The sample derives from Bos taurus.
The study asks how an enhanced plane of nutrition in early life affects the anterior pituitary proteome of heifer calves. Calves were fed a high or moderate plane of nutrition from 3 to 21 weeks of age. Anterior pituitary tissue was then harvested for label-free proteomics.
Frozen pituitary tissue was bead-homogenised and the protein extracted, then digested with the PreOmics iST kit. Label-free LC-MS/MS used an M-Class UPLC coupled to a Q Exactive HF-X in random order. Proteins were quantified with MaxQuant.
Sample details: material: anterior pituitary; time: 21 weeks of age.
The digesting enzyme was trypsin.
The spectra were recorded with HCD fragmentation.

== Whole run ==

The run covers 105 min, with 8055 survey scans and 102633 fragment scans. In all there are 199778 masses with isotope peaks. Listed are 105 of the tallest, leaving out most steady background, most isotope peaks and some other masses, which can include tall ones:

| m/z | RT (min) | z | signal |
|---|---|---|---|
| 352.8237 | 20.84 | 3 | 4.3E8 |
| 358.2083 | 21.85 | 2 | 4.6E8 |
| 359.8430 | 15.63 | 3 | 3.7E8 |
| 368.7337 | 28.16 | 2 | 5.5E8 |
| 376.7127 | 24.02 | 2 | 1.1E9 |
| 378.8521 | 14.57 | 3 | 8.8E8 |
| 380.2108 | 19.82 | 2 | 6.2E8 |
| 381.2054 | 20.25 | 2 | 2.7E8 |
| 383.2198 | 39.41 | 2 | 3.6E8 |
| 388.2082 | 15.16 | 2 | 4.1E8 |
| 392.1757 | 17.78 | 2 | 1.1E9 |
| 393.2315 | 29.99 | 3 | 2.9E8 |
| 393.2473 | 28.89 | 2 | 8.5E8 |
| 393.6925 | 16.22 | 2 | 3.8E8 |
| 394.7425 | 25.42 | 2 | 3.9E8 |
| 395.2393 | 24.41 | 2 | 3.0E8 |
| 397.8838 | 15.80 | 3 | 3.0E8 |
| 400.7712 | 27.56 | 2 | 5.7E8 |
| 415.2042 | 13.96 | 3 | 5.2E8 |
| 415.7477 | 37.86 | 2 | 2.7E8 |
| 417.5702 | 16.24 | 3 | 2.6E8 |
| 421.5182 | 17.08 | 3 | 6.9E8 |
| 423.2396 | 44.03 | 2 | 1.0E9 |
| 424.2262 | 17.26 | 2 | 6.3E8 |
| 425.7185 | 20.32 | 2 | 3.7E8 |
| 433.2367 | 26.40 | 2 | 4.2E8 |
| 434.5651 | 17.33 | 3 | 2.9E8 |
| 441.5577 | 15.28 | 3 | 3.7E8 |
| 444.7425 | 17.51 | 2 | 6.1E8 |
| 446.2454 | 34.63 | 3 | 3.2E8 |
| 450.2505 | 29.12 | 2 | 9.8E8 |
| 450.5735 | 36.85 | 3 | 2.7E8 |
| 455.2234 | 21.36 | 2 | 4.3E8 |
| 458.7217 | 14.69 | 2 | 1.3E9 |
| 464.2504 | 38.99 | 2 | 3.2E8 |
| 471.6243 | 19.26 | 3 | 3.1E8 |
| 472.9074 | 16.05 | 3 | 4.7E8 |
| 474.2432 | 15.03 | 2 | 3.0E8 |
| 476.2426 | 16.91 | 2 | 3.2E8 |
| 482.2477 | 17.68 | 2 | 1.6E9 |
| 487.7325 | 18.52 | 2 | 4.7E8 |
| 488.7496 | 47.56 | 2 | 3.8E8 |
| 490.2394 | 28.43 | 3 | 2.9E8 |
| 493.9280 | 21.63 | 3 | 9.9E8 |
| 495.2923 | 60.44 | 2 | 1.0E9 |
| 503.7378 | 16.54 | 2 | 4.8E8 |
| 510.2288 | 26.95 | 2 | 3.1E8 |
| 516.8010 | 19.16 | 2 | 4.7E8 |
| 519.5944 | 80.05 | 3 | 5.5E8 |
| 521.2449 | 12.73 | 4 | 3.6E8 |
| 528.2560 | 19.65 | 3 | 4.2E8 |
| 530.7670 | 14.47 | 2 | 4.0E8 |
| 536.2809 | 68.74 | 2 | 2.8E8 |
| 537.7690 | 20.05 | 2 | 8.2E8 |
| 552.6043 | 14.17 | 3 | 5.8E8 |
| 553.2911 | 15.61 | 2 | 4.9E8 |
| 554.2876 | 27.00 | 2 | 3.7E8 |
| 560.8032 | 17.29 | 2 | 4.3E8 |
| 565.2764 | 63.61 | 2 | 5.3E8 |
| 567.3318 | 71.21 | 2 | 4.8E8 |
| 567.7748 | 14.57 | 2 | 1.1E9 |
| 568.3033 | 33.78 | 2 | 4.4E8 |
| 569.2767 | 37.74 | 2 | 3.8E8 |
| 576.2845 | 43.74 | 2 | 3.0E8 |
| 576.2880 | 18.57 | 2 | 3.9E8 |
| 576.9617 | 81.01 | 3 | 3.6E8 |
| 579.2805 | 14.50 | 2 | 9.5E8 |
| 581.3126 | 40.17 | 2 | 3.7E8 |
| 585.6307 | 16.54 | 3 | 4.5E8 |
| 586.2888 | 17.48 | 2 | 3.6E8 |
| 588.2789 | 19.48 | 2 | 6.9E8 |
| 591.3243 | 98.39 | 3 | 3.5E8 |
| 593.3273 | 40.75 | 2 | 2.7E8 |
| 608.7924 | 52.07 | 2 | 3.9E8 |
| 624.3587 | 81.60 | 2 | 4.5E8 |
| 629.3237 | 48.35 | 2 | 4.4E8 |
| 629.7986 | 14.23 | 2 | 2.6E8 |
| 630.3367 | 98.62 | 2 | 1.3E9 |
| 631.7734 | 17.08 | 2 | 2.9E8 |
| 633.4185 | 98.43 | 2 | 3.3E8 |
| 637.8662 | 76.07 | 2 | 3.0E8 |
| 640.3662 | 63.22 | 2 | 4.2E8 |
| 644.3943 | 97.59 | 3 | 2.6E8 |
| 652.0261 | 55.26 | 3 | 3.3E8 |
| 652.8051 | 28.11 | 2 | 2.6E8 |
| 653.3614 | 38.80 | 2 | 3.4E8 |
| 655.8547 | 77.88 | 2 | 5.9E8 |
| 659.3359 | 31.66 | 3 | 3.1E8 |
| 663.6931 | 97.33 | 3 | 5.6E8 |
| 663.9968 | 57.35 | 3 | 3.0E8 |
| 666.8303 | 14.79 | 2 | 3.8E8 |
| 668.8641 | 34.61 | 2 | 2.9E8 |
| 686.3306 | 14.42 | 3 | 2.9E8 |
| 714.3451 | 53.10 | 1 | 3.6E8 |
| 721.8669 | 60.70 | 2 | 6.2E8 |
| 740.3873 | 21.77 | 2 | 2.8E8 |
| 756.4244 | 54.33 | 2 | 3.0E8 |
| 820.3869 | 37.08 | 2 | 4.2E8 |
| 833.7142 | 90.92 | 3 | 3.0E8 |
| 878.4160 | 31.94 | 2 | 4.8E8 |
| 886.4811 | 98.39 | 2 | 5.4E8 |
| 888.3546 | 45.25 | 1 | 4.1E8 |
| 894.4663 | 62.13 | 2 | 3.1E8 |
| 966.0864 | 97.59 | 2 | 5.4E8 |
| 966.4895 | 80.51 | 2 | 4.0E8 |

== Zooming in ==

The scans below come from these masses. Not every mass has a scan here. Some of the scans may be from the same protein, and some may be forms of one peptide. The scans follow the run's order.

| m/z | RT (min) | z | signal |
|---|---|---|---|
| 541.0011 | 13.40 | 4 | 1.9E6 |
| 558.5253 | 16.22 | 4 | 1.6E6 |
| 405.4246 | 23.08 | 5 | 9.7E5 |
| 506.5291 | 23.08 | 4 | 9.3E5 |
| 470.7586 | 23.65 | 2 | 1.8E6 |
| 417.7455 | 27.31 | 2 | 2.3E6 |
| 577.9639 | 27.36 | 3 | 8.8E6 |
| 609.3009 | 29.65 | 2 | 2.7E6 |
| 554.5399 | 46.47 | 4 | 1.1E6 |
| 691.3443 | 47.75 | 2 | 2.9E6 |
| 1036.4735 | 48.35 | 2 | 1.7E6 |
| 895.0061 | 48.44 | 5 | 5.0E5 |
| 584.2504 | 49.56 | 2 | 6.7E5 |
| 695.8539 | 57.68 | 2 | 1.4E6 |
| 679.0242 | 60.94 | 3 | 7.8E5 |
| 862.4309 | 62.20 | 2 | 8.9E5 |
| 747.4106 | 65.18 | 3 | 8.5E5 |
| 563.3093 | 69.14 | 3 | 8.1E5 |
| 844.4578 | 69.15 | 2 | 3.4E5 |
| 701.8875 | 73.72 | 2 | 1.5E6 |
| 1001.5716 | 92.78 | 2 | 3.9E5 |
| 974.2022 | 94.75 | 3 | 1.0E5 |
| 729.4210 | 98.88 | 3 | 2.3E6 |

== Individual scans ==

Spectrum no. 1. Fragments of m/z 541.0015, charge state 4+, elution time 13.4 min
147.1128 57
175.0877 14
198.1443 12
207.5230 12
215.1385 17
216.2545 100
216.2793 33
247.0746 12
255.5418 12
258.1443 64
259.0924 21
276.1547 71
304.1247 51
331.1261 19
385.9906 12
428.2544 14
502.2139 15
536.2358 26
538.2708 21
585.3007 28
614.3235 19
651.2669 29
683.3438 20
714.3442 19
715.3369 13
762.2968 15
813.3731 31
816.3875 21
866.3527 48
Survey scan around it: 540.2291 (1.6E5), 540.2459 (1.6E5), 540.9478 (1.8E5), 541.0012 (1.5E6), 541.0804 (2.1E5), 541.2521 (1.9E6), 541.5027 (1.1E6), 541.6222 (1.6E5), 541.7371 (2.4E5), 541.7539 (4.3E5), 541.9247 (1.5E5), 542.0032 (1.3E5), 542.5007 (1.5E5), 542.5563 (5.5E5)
Marked peaks:
ion	m/z
y1+ +K	147.11
y2+ +E	276.15
y4+ +ME	536.24
y5+ +D	651.27
y7+ +SQ	866.35
y8++ +H	502.21
b5+	614.32
b14++	813.37
y2-H2O+	258.14
y6-NH3+	762.30
b6-H2O+	683.34
IT internal	215.14
DM internal	247.07
EE internal	259.09
ESN internal	331.13
Call: AKREESNEITHSQDMEEK (prob. 90%)

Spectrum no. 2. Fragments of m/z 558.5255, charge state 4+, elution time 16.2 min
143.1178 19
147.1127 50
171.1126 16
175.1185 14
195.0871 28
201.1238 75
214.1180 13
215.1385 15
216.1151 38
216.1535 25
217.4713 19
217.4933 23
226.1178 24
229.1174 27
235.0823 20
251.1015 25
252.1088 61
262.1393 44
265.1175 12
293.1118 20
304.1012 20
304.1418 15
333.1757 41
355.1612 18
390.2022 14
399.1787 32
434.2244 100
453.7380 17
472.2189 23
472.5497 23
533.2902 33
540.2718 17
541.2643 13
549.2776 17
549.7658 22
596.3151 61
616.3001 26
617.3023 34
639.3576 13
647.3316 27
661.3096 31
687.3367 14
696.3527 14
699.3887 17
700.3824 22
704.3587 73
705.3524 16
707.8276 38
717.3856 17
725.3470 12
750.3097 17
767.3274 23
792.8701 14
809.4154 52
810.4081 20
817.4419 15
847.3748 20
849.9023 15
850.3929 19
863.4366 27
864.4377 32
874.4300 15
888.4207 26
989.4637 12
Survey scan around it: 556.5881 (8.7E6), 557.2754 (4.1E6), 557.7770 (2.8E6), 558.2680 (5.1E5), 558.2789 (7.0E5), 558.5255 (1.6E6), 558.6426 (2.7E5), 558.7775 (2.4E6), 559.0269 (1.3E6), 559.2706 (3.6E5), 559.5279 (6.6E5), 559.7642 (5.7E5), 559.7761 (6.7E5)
Marked peaks:
ion	m/z
y1+ +K	147.11
y2+ +D	262.14
y3+ +A	333.18
y4+ +T	434.22
y5+ +V	533.29
y6+ +N	647.33
y7+ +G	704.36
y8+ +L	817.44
b2+ +HG	195.09
b3+ +G	252.11
b13++	707.83
b13+++	472.22
b15++ +LG	792.87
b16++ +N	849.90
y7-NH3+	687.34
b13+++ isotope	472.55
Call: HGGPKDEERHVGDLGNVTADK (prob. 99%)

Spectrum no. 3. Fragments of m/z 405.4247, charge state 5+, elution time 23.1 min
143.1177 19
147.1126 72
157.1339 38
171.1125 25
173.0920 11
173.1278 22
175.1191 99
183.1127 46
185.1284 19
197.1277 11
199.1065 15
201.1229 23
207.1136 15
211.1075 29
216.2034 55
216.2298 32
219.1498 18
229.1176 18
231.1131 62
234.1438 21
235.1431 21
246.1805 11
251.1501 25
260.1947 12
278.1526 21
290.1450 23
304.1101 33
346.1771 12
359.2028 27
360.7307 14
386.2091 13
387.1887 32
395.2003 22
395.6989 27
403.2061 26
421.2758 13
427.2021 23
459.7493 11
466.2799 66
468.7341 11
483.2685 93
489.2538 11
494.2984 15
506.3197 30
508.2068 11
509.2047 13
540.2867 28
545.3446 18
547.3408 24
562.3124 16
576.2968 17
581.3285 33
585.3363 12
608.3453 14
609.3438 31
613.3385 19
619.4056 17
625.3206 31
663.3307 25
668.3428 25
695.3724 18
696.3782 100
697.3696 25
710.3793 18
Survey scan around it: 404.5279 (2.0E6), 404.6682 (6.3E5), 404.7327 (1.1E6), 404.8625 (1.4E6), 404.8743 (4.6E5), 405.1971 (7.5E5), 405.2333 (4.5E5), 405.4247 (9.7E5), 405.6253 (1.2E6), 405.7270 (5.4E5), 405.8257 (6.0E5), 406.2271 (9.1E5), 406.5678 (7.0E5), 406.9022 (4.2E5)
Marked peaks:
ion	m/z
y1+ +R	175.12
y2+ +D	290.15
y3+ +H	427.20
y4+ +L	540.29
y5+ +Q	668.34
y6++ +H	403.21
y7++ +L	459.75
b4+	506.32
b5+ +L	619.41
b6++ +T	360.73
Call: HRLVLTQEQLHQLHDR (prob. 99%)

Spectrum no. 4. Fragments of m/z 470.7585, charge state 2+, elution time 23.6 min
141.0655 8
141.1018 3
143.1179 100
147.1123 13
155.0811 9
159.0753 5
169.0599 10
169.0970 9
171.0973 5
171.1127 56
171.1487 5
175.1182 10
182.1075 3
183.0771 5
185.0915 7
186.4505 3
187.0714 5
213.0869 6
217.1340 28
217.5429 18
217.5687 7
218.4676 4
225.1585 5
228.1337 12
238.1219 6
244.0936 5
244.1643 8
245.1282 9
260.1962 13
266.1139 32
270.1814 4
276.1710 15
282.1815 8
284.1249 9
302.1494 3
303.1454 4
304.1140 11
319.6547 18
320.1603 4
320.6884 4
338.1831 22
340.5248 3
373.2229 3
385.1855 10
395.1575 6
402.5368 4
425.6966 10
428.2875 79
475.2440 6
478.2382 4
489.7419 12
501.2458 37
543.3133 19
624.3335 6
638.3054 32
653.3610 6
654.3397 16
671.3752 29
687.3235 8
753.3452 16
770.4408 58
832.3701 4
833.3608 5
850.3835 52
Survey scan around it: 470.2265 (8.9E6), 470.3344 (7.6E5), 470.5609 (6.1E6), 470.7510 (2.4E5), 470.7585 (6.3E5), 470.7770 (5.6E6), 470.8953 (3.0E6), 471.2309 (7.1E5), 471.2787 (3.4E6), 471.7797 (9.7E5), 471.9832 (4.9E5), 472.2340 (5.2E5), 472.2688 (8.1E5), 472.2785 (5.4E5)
Marked peaks: -
Call: no confident match

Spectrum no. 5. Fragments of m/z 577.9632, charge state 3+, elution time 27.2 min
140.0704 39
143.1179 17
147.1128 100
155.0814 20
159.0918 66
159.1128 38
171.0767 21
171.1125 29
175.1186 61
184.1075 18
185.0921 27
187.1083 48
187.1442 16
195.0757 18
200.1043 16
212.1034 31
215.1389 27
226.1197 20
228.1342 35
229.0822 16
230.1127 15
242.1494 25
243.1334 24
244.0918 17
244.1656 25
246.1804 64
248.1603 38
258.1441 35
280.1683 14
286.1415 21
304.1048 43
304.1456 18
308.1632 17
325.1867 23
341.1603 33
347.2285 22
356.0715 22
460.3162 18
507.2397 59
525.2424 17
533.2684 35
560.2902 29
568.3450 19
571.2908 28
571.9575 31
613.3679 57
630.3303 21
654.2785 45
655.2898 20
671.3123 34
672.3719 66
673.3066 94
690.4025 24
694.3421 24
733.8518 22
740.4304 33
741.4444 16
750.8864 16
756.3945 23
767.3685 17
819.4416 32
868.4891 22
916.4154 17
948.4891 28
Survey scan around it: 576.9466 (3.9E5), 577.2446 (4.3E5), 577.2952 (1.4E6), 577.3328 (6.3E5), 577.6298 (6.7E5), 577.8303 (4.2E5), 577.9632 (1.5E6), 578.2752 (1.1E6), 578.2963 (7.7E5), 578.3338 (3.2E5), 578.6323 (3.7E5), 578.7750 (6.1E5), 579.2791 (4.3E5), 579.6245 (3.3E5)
Marked peaks:
ion	m/z
y1+ +K	147.11
y2+ +T	248.16
y3+ +V	347.23
y4+ +I	460.32
y6+ +TE	690.40
y7+ +E	819.44
y8+ +E	948.49
b5+	671.31
b4-NH3+	525.24
b5-NH3+	654.28
b6-NH3+	767.37
a2+	230.11
prec-H2O+++	571.96
Call: QERQELEETEIVTK (prob. 99%)

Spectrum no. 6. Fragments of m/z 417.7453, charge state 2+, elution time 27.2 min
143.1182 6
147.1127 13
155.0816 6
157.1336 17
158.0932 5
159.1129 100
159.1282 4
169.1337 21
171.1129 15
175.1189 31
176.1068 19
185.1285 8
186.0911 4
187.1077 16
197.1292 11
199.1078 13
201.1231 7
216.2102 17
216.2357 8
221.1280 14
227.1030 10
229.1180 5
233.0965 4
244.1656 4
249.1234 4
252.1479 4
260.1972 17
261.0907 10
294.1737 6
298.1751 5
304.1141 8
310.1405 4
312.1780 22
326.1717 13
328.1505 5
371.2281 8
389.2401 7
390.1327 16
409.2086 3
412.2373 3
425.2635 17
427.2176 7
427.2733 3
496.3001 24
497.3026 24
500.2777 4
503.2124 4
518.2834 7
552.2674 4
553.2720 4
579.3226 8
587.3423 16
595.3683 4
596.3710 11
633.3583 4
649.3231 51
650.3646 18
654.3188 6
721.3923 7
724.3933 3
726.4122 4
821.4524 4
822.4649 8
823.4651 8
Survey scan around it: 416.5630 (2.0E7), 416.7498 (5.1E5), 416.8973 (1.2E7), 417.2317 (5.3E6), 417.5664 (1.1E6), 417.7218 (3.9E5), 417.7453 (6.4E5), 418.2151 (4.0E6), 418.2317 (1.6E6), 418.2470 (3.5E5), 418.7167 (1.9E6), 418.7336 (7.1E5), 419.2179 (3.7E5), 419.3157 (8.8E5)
Marked peaks:
ion	m/z
y1+ +R	175.12
y5+	579.32
y6+ +A	650.36
y7+ +A	721.39
b2+ +LA	185.13
b6+	497.30
y1-NH3+	158.09
a2+	157.13
Call: LAAGALYR (prob. 95%)
Another precursor seems to contribute: TPVEPEVAIHR (3+), giving b2+ 199.11, b3+ 298.18, y2+ 312.18, y3+ 425.26, b4+ 427.22, y4+ 496.30, y5+ 595.37

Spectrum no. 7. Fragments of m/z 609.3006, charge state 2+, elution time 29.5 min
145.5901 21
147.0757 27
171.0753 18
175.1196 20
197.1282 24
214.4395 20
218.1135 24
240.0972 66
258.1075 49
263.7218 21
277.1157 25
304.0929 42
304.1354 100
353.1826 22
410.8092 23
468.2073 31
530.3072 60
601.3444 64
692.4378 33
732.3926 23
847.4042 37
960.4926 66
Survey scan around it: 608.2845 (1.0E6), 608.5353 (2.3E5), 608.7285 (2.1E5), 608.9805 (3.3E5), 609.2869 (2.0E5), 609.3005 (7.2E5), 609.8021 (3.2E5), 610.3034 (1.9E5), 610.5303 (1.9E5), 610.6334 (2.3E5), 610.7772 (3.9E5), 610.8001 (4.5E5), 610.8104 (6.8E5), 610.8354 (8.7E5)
Marked peaks:
ion	m/z
y1+ +R	175.12
y5+	530.31
y6+ +A	601.34
y7+ +M	732.39
y8+ +D	847.40
y9+ +L	960.49
b2+ +EQ	258.11
b2-H2O+	240.10
b3-H2O+	353.18
b4-H2O+	468.21
Call: EQLDMAGAQVR (prob. 99%)

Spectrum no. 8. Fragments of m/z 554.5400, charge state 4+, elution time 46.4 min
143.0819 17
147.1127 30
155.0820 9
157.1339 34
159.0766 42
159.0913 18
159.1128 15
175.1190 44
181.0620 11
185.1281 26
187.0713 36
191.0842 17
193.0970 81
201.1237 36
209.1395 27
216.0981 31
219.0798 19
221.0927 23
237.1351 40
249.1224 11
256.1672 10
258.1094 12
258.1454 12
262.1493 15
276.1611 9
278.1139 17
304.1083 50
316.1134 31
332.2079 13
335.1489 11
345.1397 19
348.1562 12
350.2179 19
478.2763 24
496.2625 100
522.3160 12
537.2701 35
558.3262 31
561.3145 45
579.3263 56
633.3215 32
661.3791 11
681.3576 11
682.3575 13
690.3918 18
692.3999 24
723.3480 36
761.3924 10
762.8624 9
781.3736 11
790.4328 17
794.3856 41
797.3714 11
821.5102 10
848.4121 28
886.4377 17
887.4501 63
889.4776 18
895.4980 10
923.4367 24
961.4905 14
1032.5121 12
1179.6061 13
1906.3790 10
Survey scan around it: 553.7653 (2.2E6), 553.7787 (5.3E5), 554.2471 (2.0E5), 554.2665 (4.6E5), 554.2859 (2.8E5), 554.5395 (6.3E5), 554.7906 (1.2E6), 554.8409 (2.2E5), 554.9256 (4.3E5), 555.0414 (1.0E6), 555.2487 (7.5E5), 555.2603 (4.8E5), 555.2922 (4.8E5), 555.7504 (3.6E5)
Marked peaks:
ion	m/z
y1+ +R	175.12
y2+ +S	262.15
y4+ +PH	496.26
y5+ +H	633.32
y7+ +SQ	848.41
y8+ +L	961.49
y10+ +FA	1179.61
b2+ +HV	237.14
b3+ +I	350.22
b4+ +Q	478.28
b5+ +T	579.33
b6+ +L	692.40
b3-H2O+	332.21
b5-H2O+	561.31
b8-H2O+	889.48
a2+	209.14
SQE internal	345.14
EFA internal	348.16
Call: HVIQTLSQEFALSQHPHSR (prob. 99%)

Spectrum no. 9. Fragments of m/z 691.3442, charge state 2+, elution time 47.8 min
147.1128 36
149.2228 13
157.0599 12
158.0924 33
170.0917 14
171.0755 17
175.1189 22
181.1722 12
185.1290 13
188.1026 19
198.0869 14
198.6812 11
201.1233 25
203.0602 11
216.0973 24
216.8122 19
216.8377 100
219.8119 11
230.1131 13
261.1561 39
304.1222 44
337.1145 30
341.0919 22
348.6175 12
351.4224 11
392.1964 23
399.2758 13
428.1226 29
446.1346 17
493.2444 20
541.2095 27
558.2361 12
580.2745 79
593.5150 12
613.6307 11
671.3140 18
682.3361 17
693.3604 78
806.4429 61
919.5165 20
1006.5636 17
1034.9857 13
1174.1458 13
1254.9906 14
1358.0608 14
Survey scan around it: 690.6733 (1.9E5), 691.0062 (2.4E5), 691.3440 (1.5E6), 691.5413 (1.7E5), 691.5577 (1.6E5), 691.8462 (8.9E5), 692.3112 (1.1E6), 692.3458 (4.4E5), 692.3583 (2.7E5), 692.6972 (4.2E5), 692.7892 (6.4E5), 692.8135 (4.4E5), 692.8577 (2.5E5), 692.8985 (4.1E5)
Marked peaks:
ion	m/z
y1+ +K	147.11
y2+ +N	261.16
y3+ +M	392.20
y4+ +T	493.24
y5+ +S	580.27
y6+ +I	693.36
y7+ +L	806.44
y9+ +SL	1006.56
b2+ +QS	216.10
b2-H2O+	198.09
b4-NH3+	446.13
b5-H2O+	558.24
b6-H2O+	671.31
a2+	188.10
prec-H2O++	682.34
SL internal	201.12
Call: QSC(+57.02)SLLISTMNK (prob. 99%)

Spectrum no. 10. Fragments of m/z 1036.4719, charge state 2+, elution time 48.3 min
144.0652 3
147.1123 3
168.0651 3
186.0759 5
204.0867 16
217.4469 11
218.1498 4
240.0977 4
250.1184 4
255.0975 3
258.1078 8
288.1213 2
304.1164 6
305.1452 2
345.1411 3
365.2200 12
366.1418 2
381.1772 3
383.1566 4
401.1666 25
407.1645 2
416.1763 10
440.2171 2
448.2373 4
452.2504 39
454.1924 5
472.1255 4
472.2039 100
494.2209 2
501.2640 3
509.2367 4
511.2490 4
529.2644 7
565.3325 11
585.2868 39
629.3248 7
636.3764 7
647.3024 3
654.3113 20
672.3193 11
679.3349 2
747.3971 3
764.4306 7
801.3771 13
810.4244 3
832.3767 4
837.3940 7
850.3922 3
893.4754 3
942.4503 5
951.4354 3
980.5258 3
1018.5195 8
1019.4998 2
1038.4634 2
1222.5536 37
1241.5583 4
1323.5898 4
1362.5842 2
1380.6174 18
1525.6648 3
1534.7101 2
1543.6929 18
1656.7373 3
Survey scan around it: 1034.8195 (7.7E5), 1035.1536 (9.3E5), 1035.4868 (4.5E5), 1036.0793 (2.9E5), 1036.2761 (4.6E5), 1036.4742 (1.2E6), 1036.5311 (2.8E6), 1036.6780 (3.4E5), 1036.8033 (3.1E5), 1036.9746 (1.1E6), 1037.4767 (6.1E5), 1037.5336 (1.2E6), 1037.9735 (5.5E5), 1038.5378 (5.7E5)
Marked peaks:
ion	m/z
y3+ +C(+57.02)LR	448.24
y6+ +PYE	837.39
y7+ +N	951.44
y8+ +S	1038.46
y10+ +PS	1222.55
y11+ +T	1323.59
y12+ +G	1380.62
y13+ +Y	1543.69
y14+ +I	1656.74
b3+ +ASE	288.12
b4+ +Q	416.18
b5+ +I	529.26
b8+ +YGT	850.39
y12-H2O+	1362.58
y13-H2O+	1525.66
b5-H2O+	511.25
b8-H2O+	832.38
a5+	501.26
SEQ internal	345.14
Call: ASEQIYGTPSSNPYEC(+57.02)LR (prob. 99%)

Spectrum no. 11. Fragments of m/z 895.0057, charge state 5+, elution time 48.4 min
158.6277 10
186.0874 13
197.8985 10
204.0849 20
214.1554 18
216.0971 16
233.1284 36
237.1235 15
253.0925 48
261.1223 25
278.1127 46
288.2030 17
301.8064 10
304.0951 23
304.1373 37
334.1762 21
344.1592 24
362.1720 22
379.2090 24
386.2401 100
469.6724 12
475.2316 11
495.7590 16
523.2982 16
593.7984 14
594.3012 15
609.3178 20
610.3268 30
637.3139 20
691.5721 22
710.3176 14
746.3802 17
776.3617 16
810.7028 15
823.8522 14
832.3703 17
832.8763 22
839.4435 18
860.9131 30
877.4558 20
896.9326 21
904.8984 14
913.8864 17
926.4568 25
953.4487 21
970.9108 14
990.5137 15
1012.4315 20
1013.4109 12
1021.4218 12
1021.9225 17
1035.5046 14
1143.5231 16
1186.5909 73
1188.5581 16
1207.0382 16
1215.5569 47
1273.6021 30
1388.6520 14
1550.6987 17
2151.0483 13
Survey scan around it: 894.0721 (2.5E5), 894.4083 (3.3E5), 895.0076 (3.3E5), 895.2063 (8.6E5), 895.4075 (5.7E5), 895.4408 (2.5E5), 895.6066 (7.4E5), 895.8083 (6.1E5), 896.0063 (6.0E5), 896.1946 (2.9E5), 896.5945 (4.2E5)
Marked peaks:
ion	m/z
y4+	386.24
y5+ +H	523.30
y6+ +S	610.33
y8+ +TQ	839.44
y9+ +S	926.46
y11+ +PY	1186.59
y11++	593.80
y12+ +S	1273.60
y12++	637.31
y14+ +YN	1550.70
y16++ +GL	860.91
y18++ +NA	953.45
y22++	1215.56
y22+++	810.70
b3+ +QIH	379.21
b5+ +MV	609.32
b6+ +H	746.38
b14++	832.37
b15++ +Y	913.89
b16++ +N	970.91
b17++ +T	1021.42
y22-NH3++	1207.04
b14-NH3++	823.85
b15-H2O++	904.90
b17-H2O++	1012.43
a2+	214.16
NA internal	186.09
NT internal	216.10
PY-CO internal	233.13
PY internal	261.12
YN internal	278.11
GLY internal	334.18
TPY-H2O internal	344.16
TPY internal	362.17
y11++ isotope	594.30
b14++ isotope	832.88
b17++ isotope	1021.92
Call: QIHMVHKPDDDTDMYNTPYTYNAGLYNSPYSTQSHPAAK (prob. 90%)

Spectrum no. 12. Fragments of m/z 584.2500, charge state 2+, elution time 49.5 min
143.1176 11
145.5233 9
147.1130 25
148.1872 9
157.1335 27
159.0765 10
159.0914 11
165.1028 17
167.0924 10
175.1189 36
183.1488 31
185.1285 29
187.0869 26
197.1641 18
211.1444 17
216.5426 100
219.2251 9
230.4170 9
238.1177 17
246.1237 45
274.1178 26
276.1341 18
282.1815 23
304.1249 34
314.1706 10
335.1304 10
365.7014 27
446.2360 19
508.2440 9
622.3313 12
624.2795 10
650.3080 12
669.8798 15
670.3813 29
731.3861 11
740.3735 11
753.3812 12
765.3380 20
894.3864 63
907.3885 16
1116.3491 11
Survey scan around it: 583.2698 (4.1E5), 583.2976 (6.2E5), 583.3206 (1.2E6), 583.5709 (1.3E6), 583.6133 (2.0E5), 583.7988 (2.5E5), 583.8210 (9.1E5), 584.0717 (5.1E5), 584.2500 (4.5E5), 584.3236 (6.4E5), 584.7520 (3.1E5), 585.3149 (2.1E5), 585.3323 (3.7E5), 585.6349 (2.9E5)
Marked peaks:
ion	m/z
y1+ +R	175.12
y6+	650.31
y7+ +D	765.34
y8+ +E	894.39
b2+ +SW	274.12
a2+	246.12
Imm-W	159.09
Call: SWEDGMVGMR (prob. 90%)

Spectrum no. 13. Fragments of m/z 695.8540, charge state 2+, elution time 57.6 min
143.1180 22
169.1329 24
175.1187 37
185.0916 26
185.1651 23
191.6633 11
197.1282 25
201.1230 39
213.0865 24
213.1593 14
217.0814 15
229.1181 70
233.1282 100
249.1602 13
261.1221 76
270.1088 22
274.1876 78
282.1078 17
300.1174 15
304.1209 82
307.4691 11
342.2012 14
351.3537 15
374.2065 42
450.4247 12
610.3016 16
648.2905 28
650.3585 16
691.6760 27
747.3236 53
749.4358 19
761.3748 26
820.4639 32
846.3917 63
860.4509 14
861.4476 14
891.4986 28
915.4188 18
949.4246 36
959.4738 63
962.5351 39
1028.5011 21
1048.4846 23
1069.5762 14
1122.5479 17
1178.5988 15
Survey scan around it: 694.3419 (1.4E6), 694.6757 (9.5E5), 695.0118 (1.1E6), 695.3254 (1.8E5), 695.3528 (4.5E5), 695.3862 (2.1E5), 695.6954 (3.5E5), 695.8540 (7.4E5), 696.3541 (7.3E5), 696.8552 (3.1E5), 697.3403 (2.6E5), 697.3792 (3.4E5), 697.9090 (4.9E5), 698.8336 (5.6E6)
Marked peaks:
ion	m/z
y1+ +R	175.12
y5+	650.36
y7+ +AV	820.46
y8+ +A	891.50
y9+ +A	962.54
y11+ +SE	1178.60
b2+ +DP	213.09
b3+ +S	300.12
b3-H2O+	282.11
a2+	185.09
Call: DPSEAAAVLQYAR (prob. 99%)

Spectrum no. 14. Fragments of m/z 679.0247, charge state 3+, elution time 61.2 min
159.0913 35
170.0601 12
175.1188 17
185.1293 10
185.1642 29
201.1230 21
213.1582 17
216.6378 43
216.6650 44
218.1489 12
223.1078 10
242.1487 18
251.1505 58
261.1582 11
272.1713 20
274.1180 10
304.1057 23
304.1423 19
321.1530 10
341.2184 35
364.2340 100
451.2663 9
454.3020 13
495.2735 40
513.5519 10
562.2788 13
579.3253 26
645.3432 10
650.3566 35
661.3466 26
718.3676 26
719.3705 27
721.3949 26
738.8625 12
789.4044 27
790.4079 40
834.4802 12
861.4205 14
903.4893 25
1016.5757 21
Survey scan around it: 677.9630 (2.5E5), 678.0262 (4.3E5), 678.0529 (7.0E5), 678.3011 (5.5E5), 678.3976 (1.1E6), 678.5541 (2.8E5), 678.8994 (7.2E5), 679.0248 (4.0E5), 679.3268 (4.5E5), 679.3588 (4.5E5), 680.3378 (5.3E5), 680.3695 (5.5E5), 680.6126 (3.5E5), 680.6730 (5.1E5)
Compared with scan 6, the neutral mass is about 1200.58 Da heavier. Recurring here: that scan's y1+, y5+, y6+ and y7+.
Marked peaks:
ion	m/z
y1+ +R	175.12
y3+ +LY	451.27
y5+ +GA	579.33
y6+ +A	650.36
y7+ +A	721.39
y8+ +L	834.48
y17++	861.42
b2+ +LS	201.12
y2-NH3+	321.15
Call: LSLPPHEGPGSELAAGALYR (prob. 90%)
Another precursor seems to contribute: IVQLLAGVADQTK (2+), giving b2+ 213.16, b3+ 341.22, b4+ 454.30, y5+ 562.28, y6+ 661.35, y7+ 718.37, y8+ 789.40

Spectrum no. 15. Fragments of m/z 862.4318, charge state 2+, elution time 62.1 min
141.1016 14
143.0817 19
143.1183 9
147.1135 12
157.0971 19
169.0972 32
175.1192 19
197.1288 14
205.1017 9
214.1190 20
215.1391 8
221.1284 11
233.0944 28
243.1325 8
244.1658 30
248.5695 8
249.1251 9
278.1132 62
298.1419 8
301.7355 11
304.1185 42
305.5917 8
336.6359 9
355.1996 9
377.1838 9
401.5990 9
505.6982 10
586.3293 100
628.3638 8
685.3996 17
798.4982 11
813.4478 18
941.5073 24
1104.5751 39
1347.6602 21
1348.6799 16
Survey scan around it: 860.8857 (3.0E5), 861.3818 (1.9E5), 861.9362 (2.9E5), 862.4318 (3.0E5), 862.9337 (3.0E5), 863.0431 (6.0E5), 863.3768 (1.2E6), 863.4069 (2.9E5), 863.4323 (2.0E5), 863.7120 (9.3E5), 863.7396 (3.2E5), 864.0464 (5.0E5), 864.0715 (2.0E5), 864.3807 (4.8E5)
Marked peaks:
ion	m/z
y1+ +R	175.12
y6+	586.33
y7+ +V	685.40
y8+ +Q	813.45
y9+ +Q	941.51
y10+ +Y	1104.58
y12+ +GW	1347.66
b2+ +YN	278.11
b3+ +V	377.18
VG internal	157.10
VP internal	197.13
NV internal	214.12
Call: YNVGWYQQVPGSGLR (prob. 99%)

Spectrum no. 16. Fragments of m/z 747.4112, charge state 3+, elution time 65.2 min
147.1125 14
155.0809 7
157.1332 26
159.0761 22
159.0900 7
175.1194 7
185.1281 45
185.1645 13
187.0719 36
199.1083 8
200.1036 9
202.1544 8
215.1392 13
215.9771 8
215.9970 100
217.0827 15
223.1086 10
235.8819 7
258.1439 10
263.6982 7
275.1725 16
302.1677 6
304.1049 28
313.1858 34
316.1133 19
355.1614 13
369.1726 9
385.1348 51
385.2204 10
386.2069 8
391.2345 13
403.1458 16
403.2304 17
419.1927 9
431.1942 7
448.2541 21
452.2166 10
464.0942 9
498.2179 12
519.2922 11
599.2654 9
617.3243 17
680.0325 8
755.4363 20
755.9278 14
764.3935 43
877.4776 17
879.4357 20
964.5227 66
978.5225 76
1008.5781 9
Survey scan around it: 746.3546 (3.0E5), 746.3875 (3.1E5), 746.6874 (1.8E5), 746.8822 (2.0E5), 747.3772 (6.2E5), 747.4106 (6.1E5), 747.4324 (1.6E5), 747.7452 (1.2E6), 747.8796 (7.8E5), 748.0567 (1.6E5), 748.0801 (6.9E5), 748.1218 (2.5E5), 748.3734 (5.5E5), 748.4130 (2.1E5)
Marked peaks:
ion	m/z
y1+ +K	147.11
y3+ +PF	391.23
y4+ +G	448.25
y5+ +A	519.29
y15++	755.44
y19++	964.52
b2+ +IA	185.13
b3+ +Q	313.19
a2+	157.13
PSYA internal	419.19
Call: IAQPSYAPARPASALNLAGPFK (prob. 90%)

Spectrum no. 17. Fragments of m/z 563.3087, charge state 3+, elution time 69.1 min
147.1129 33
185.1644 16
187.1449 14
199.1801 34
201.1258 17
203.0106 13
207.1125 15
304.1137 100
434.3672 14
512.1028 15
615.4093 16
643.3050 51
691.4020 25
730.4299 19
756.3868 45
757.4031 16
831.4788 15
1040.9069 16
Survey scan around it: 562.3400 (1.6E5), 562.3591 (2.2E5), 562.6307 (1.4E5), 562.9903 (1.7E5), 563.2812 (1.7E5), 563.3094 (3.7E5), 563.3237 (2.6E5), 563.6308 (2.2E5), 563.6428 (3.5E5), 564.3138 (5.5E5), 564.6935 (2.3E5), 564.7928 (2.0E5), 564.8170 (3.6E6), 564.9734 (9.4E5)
Marked peaks:
ion	m/z
y1+ +K	147.11
y3++ +IL	187.14
y5+ +LE	615.41
y6+ +D	730.43
y7+ +T	831.48
b5+	643.31
b6+ +L	756.39
Call: ERVEELTTDLEILK (prob. 99%)

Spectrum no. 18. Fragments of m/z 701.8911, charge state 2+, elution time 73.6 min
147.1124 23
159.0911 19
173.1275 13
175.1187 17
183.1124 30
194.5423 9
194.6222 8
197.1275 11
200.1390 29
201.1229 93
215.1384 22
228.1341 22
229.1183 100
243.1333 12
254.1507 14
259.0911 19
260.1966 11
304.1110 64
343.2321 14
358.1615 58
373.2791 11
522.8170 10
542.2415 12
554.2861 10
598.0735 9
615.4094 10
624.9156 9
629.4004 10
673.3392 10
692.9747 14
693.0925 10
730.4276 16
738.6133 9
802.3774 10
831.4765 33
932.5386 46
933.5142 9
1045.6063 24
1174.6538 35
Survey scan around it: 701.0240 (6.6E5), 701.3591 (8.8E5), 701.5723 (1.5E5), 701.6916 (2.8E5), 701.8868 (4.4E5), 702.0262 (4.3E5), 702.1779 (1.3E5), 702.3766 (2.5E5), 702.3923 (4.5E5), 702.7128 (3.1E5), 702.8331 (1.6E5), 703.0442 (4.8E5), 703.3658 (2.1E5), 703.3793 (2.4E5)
Relative to scan 17, the neutral mass is about 285.14 Da lighter. Shared peaks include scan 17's y1+, y5+, y6+ and y7+. Shifted by that mass: that scan's b5+ to 358.16 (b3+ here).
Marked peaks:
ion	m/z
y1+ +K	147.11
y2+ +L	260.20
y3+ +I	373.28
y5+ +LE	615.41
y6+ +D	730.43
y7+ +T	831.48
y8+ +T	932.54
y9+ +L	1045.61
y10+ +E	1174.65
b2+ +VE	229.12
b3+ +E	358.16
b6+ +LTT	673.34
b5-H2O+	554.29
a2+	201.12
LT-H2O internal	197.13
LT internal	215.14
EL internal	243.13
EE internal	259.09
Call: VEELTTDLEILK (prob. 99%)

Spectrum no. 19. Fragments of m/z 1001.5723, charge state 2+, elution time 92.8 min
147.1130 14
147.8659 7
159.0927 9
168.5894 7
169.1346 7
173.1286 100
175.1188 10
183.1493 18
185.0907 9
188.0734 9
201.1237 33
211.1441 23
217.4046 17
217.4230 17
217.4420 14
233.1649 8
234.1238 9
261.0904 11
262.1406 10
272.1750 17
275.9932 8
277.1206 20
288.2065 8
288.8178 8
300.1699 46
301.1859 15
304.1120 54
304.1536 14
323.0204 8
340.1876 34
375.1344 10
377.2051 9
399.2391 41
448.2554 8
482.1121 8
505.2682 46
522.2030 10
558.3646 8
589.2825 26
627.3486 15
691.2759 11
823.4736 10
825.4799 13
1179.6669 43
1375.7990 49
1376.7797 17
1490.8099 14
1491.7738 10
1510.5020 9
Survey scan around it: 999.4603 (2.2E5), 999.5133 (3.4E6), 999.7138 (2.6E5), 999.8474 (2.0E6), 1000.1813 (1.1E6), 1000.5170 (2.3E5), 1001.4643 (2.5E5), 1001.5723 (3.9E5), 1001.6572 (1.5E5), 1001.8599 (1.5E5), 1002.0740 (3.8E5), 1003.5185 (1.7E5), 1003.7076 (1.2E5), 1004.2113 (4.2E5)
Marked peaks:
ion	m/z
y1+ +K	147.11
y3+ +GP	301.19
y8+	825.48
y12+	1179.67
y14+ +PV	1375.80
y15+ +D	1490.81
b2+ +WL	300.17
b3+ +V	399.24
b5+ +ID	627.35
b7+ +PV	823.47
a2+	272.18
Imm-W	159.09
Call: WLVIDPVPASVPTQVVGPK (prob. 90%)

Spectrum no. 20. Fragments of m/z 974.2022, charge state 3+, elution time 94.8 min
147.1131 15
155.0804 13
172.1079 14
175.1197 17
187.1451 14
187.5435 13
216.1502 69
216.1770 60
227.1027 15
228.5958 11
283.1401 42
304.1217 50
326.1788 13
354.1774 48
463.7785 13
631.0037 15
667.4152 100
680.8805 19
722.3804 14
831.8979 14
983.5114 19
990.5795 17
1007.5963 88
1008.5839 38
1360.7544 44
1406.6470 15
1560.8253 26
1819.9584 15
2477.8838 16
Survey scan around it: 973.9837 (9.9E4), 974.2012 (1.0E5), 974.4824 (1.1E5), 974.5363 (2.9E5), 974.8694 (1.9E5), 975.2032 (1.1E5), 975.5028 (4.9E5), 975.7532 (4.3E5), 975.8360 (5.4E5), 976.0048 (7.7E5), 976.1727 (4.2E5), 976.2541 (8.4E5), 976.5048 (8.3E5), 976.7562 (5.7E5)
Marked peaks:
ion	m/z
y1+ +K	147.11
y7+	667.42
y11+	1007.60
y15+	1360.75
y15++	680.88
b2+ +GP	155.08
b11+	990.58
b19+	1560.83
PGQ internal	283.14
APGQ internal	354.18
Call: GPPPSGIATLVSGIAGGGAPGQAPGSVPGPGLVK (prob. 60%)

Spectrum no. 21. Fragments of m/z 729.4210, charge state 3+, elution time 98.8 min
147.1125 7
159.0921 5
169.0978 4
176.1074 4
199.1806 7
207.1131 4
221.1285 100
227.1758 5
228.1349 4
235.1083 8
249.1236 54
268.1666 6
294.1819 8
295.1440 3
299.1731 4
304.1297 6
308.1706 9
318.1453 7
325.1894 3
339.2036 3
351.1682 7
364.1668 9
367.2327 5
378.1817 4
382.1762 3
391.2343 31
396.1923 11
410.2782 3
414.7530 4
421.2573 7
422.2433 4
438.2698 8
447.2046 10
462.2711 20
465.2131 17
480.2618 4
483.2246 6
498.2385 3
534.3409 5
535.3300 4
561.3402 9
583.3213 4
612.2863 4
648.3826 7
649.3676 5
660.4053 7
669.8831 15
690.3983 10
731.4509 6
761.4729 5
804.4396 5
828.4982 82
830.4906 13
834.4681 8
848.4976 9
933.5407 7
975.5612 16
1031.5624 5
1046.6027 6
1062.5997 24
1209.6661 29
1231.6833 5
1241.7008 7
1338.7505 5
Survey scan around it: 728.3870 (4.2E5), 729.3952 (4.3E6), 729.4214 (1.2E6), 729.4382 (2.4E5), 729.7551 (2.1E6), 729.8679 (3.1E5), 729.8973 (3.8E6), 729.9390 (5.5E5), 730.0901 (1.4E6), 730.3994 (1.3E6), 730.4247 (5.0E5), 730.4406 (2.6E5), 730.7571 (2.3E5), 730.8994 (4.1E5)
Marked peaks:
ion	m/z
y1+ +K	147.11
y2+ +F	294.18
y3+ +W	480.26
y5+ +PL	690.40
y6+ +N	804.44
y8+ +NL	1031.56
y10+ +PL	1241.70
y11+ +P	1338.75
y11++	669.88
b3+ +VAH	308.17
b4+ +I	421.26
b5+ +L	534.34
b6+ +N	648.38
b7+ +L	761.47
b8+ +S	848.50
b8-H2O+	830.49
Imm-W	159.09
Call: VAHILNLSPPLNLNPLWFK (prob. 99%)
Another precursor seems to contribute: TFFSFPAVVAPFK (2+), giving b2+ 249.12, y3+ 391.23, b3+ 396.19, y4+ 462.27, b4+ 483.22, y5+ 561.34, y6+ 660.41, y8+ 828.50, y9+ 975.56, y10+ 1062.60, y11+ 1209.67

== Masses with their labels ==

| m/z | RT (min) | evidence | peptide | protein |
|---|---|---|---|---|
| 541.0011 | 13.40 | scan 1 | AKREESNEITHSQDMEEK | ATE1 |
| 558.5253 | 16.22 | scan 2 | HGGPKDEERHVGDLGNVTADK | SOD1 |
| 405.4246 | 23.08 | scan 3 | HRLVLTQEQLHQLHDR | DCTN1 |
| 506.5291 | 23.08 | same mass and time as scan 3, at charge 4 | HRLVLTQEQLHQLHDR | DCTN1 |
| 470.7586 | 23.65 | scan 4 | unknown | - |
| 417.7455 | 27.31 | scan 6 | LAAGALYR | DCTN1 |
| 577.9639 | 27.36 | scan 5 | QERQELEETEIVTK | L-caldesmon (Q8HYY3) |
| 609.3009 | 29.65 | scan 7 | EQLDMAGAQVR | DCTN1 |
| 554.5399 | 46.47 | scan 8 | HVIQTLSQEFALSQHPHSR | VAC14 |
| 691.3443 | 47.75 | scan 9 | QSC(+57.02)SLLISTMNK | DCTN1 |
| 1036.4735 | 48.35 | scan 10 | ASEQIYGTPSSNPYEC(+57.02)LR | DCTN1 |
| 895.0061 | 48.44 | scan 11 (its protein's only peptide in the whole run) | QIHMVHKPDDDTDMYNTPYTYNAGLYNSPYSTQSHPAAK | SORBS2 (rests on one peptide) |
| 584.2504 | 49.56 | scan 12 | SWEDGMVGMR | FKBP15 |
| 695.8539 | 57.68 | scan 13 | DPSEAAAVLQYAR | ATE1 |
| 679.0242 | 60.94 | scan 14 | LSLPPHEGPGSELAAGALYR | a variant or close relative of DCTN1 |
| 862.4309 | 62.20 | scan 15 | YNVGWYQQVPGSGLR | Ig-like domain-containing protein (A0AAA9TUD4) |
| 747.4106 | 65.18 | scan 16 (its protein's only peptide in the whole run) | IAQPSYAPARPASALNLAGPFK | SYNPO2 (rests on one peptide) |
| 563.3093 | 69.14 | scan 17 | ERVEELTTDLEILK | DCTN1 |
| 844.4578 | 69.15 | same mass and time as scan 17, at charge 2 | ERVEELTTDLEILK | DCTN1 |
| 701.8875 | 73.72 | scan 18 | VEELTTDLEILK | DCTN1 |
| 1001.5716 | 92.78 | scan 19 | WLVIDPVPASVPTQVVGPK | CC2D1A |
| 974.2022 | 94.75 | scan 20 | GPPPSGIATLVSGIAGGGAPGQAPGSVPGPGLVK (uncertain) | DCTN1, if the peptide is right |
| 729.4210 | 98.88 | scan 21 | VAHILNLSPPLNLNPLWFK | HSDL2 |

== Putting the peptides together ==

- Scans 1 and 13: 2 peptides of Arginyl-tRNA--protein transferase 1 (ATE1, A0AAA9SIF0). These scans cover residues 159-176 and 534-546 of its 561 residues.
- Scans 3, 6, 7, 9, 10, 14, 17 and 18: 8 peptides of Dynactin subunit 1 (DCTN1, A0A3Q1LJA4) or of its close relatives. Scan 20 may belong here too.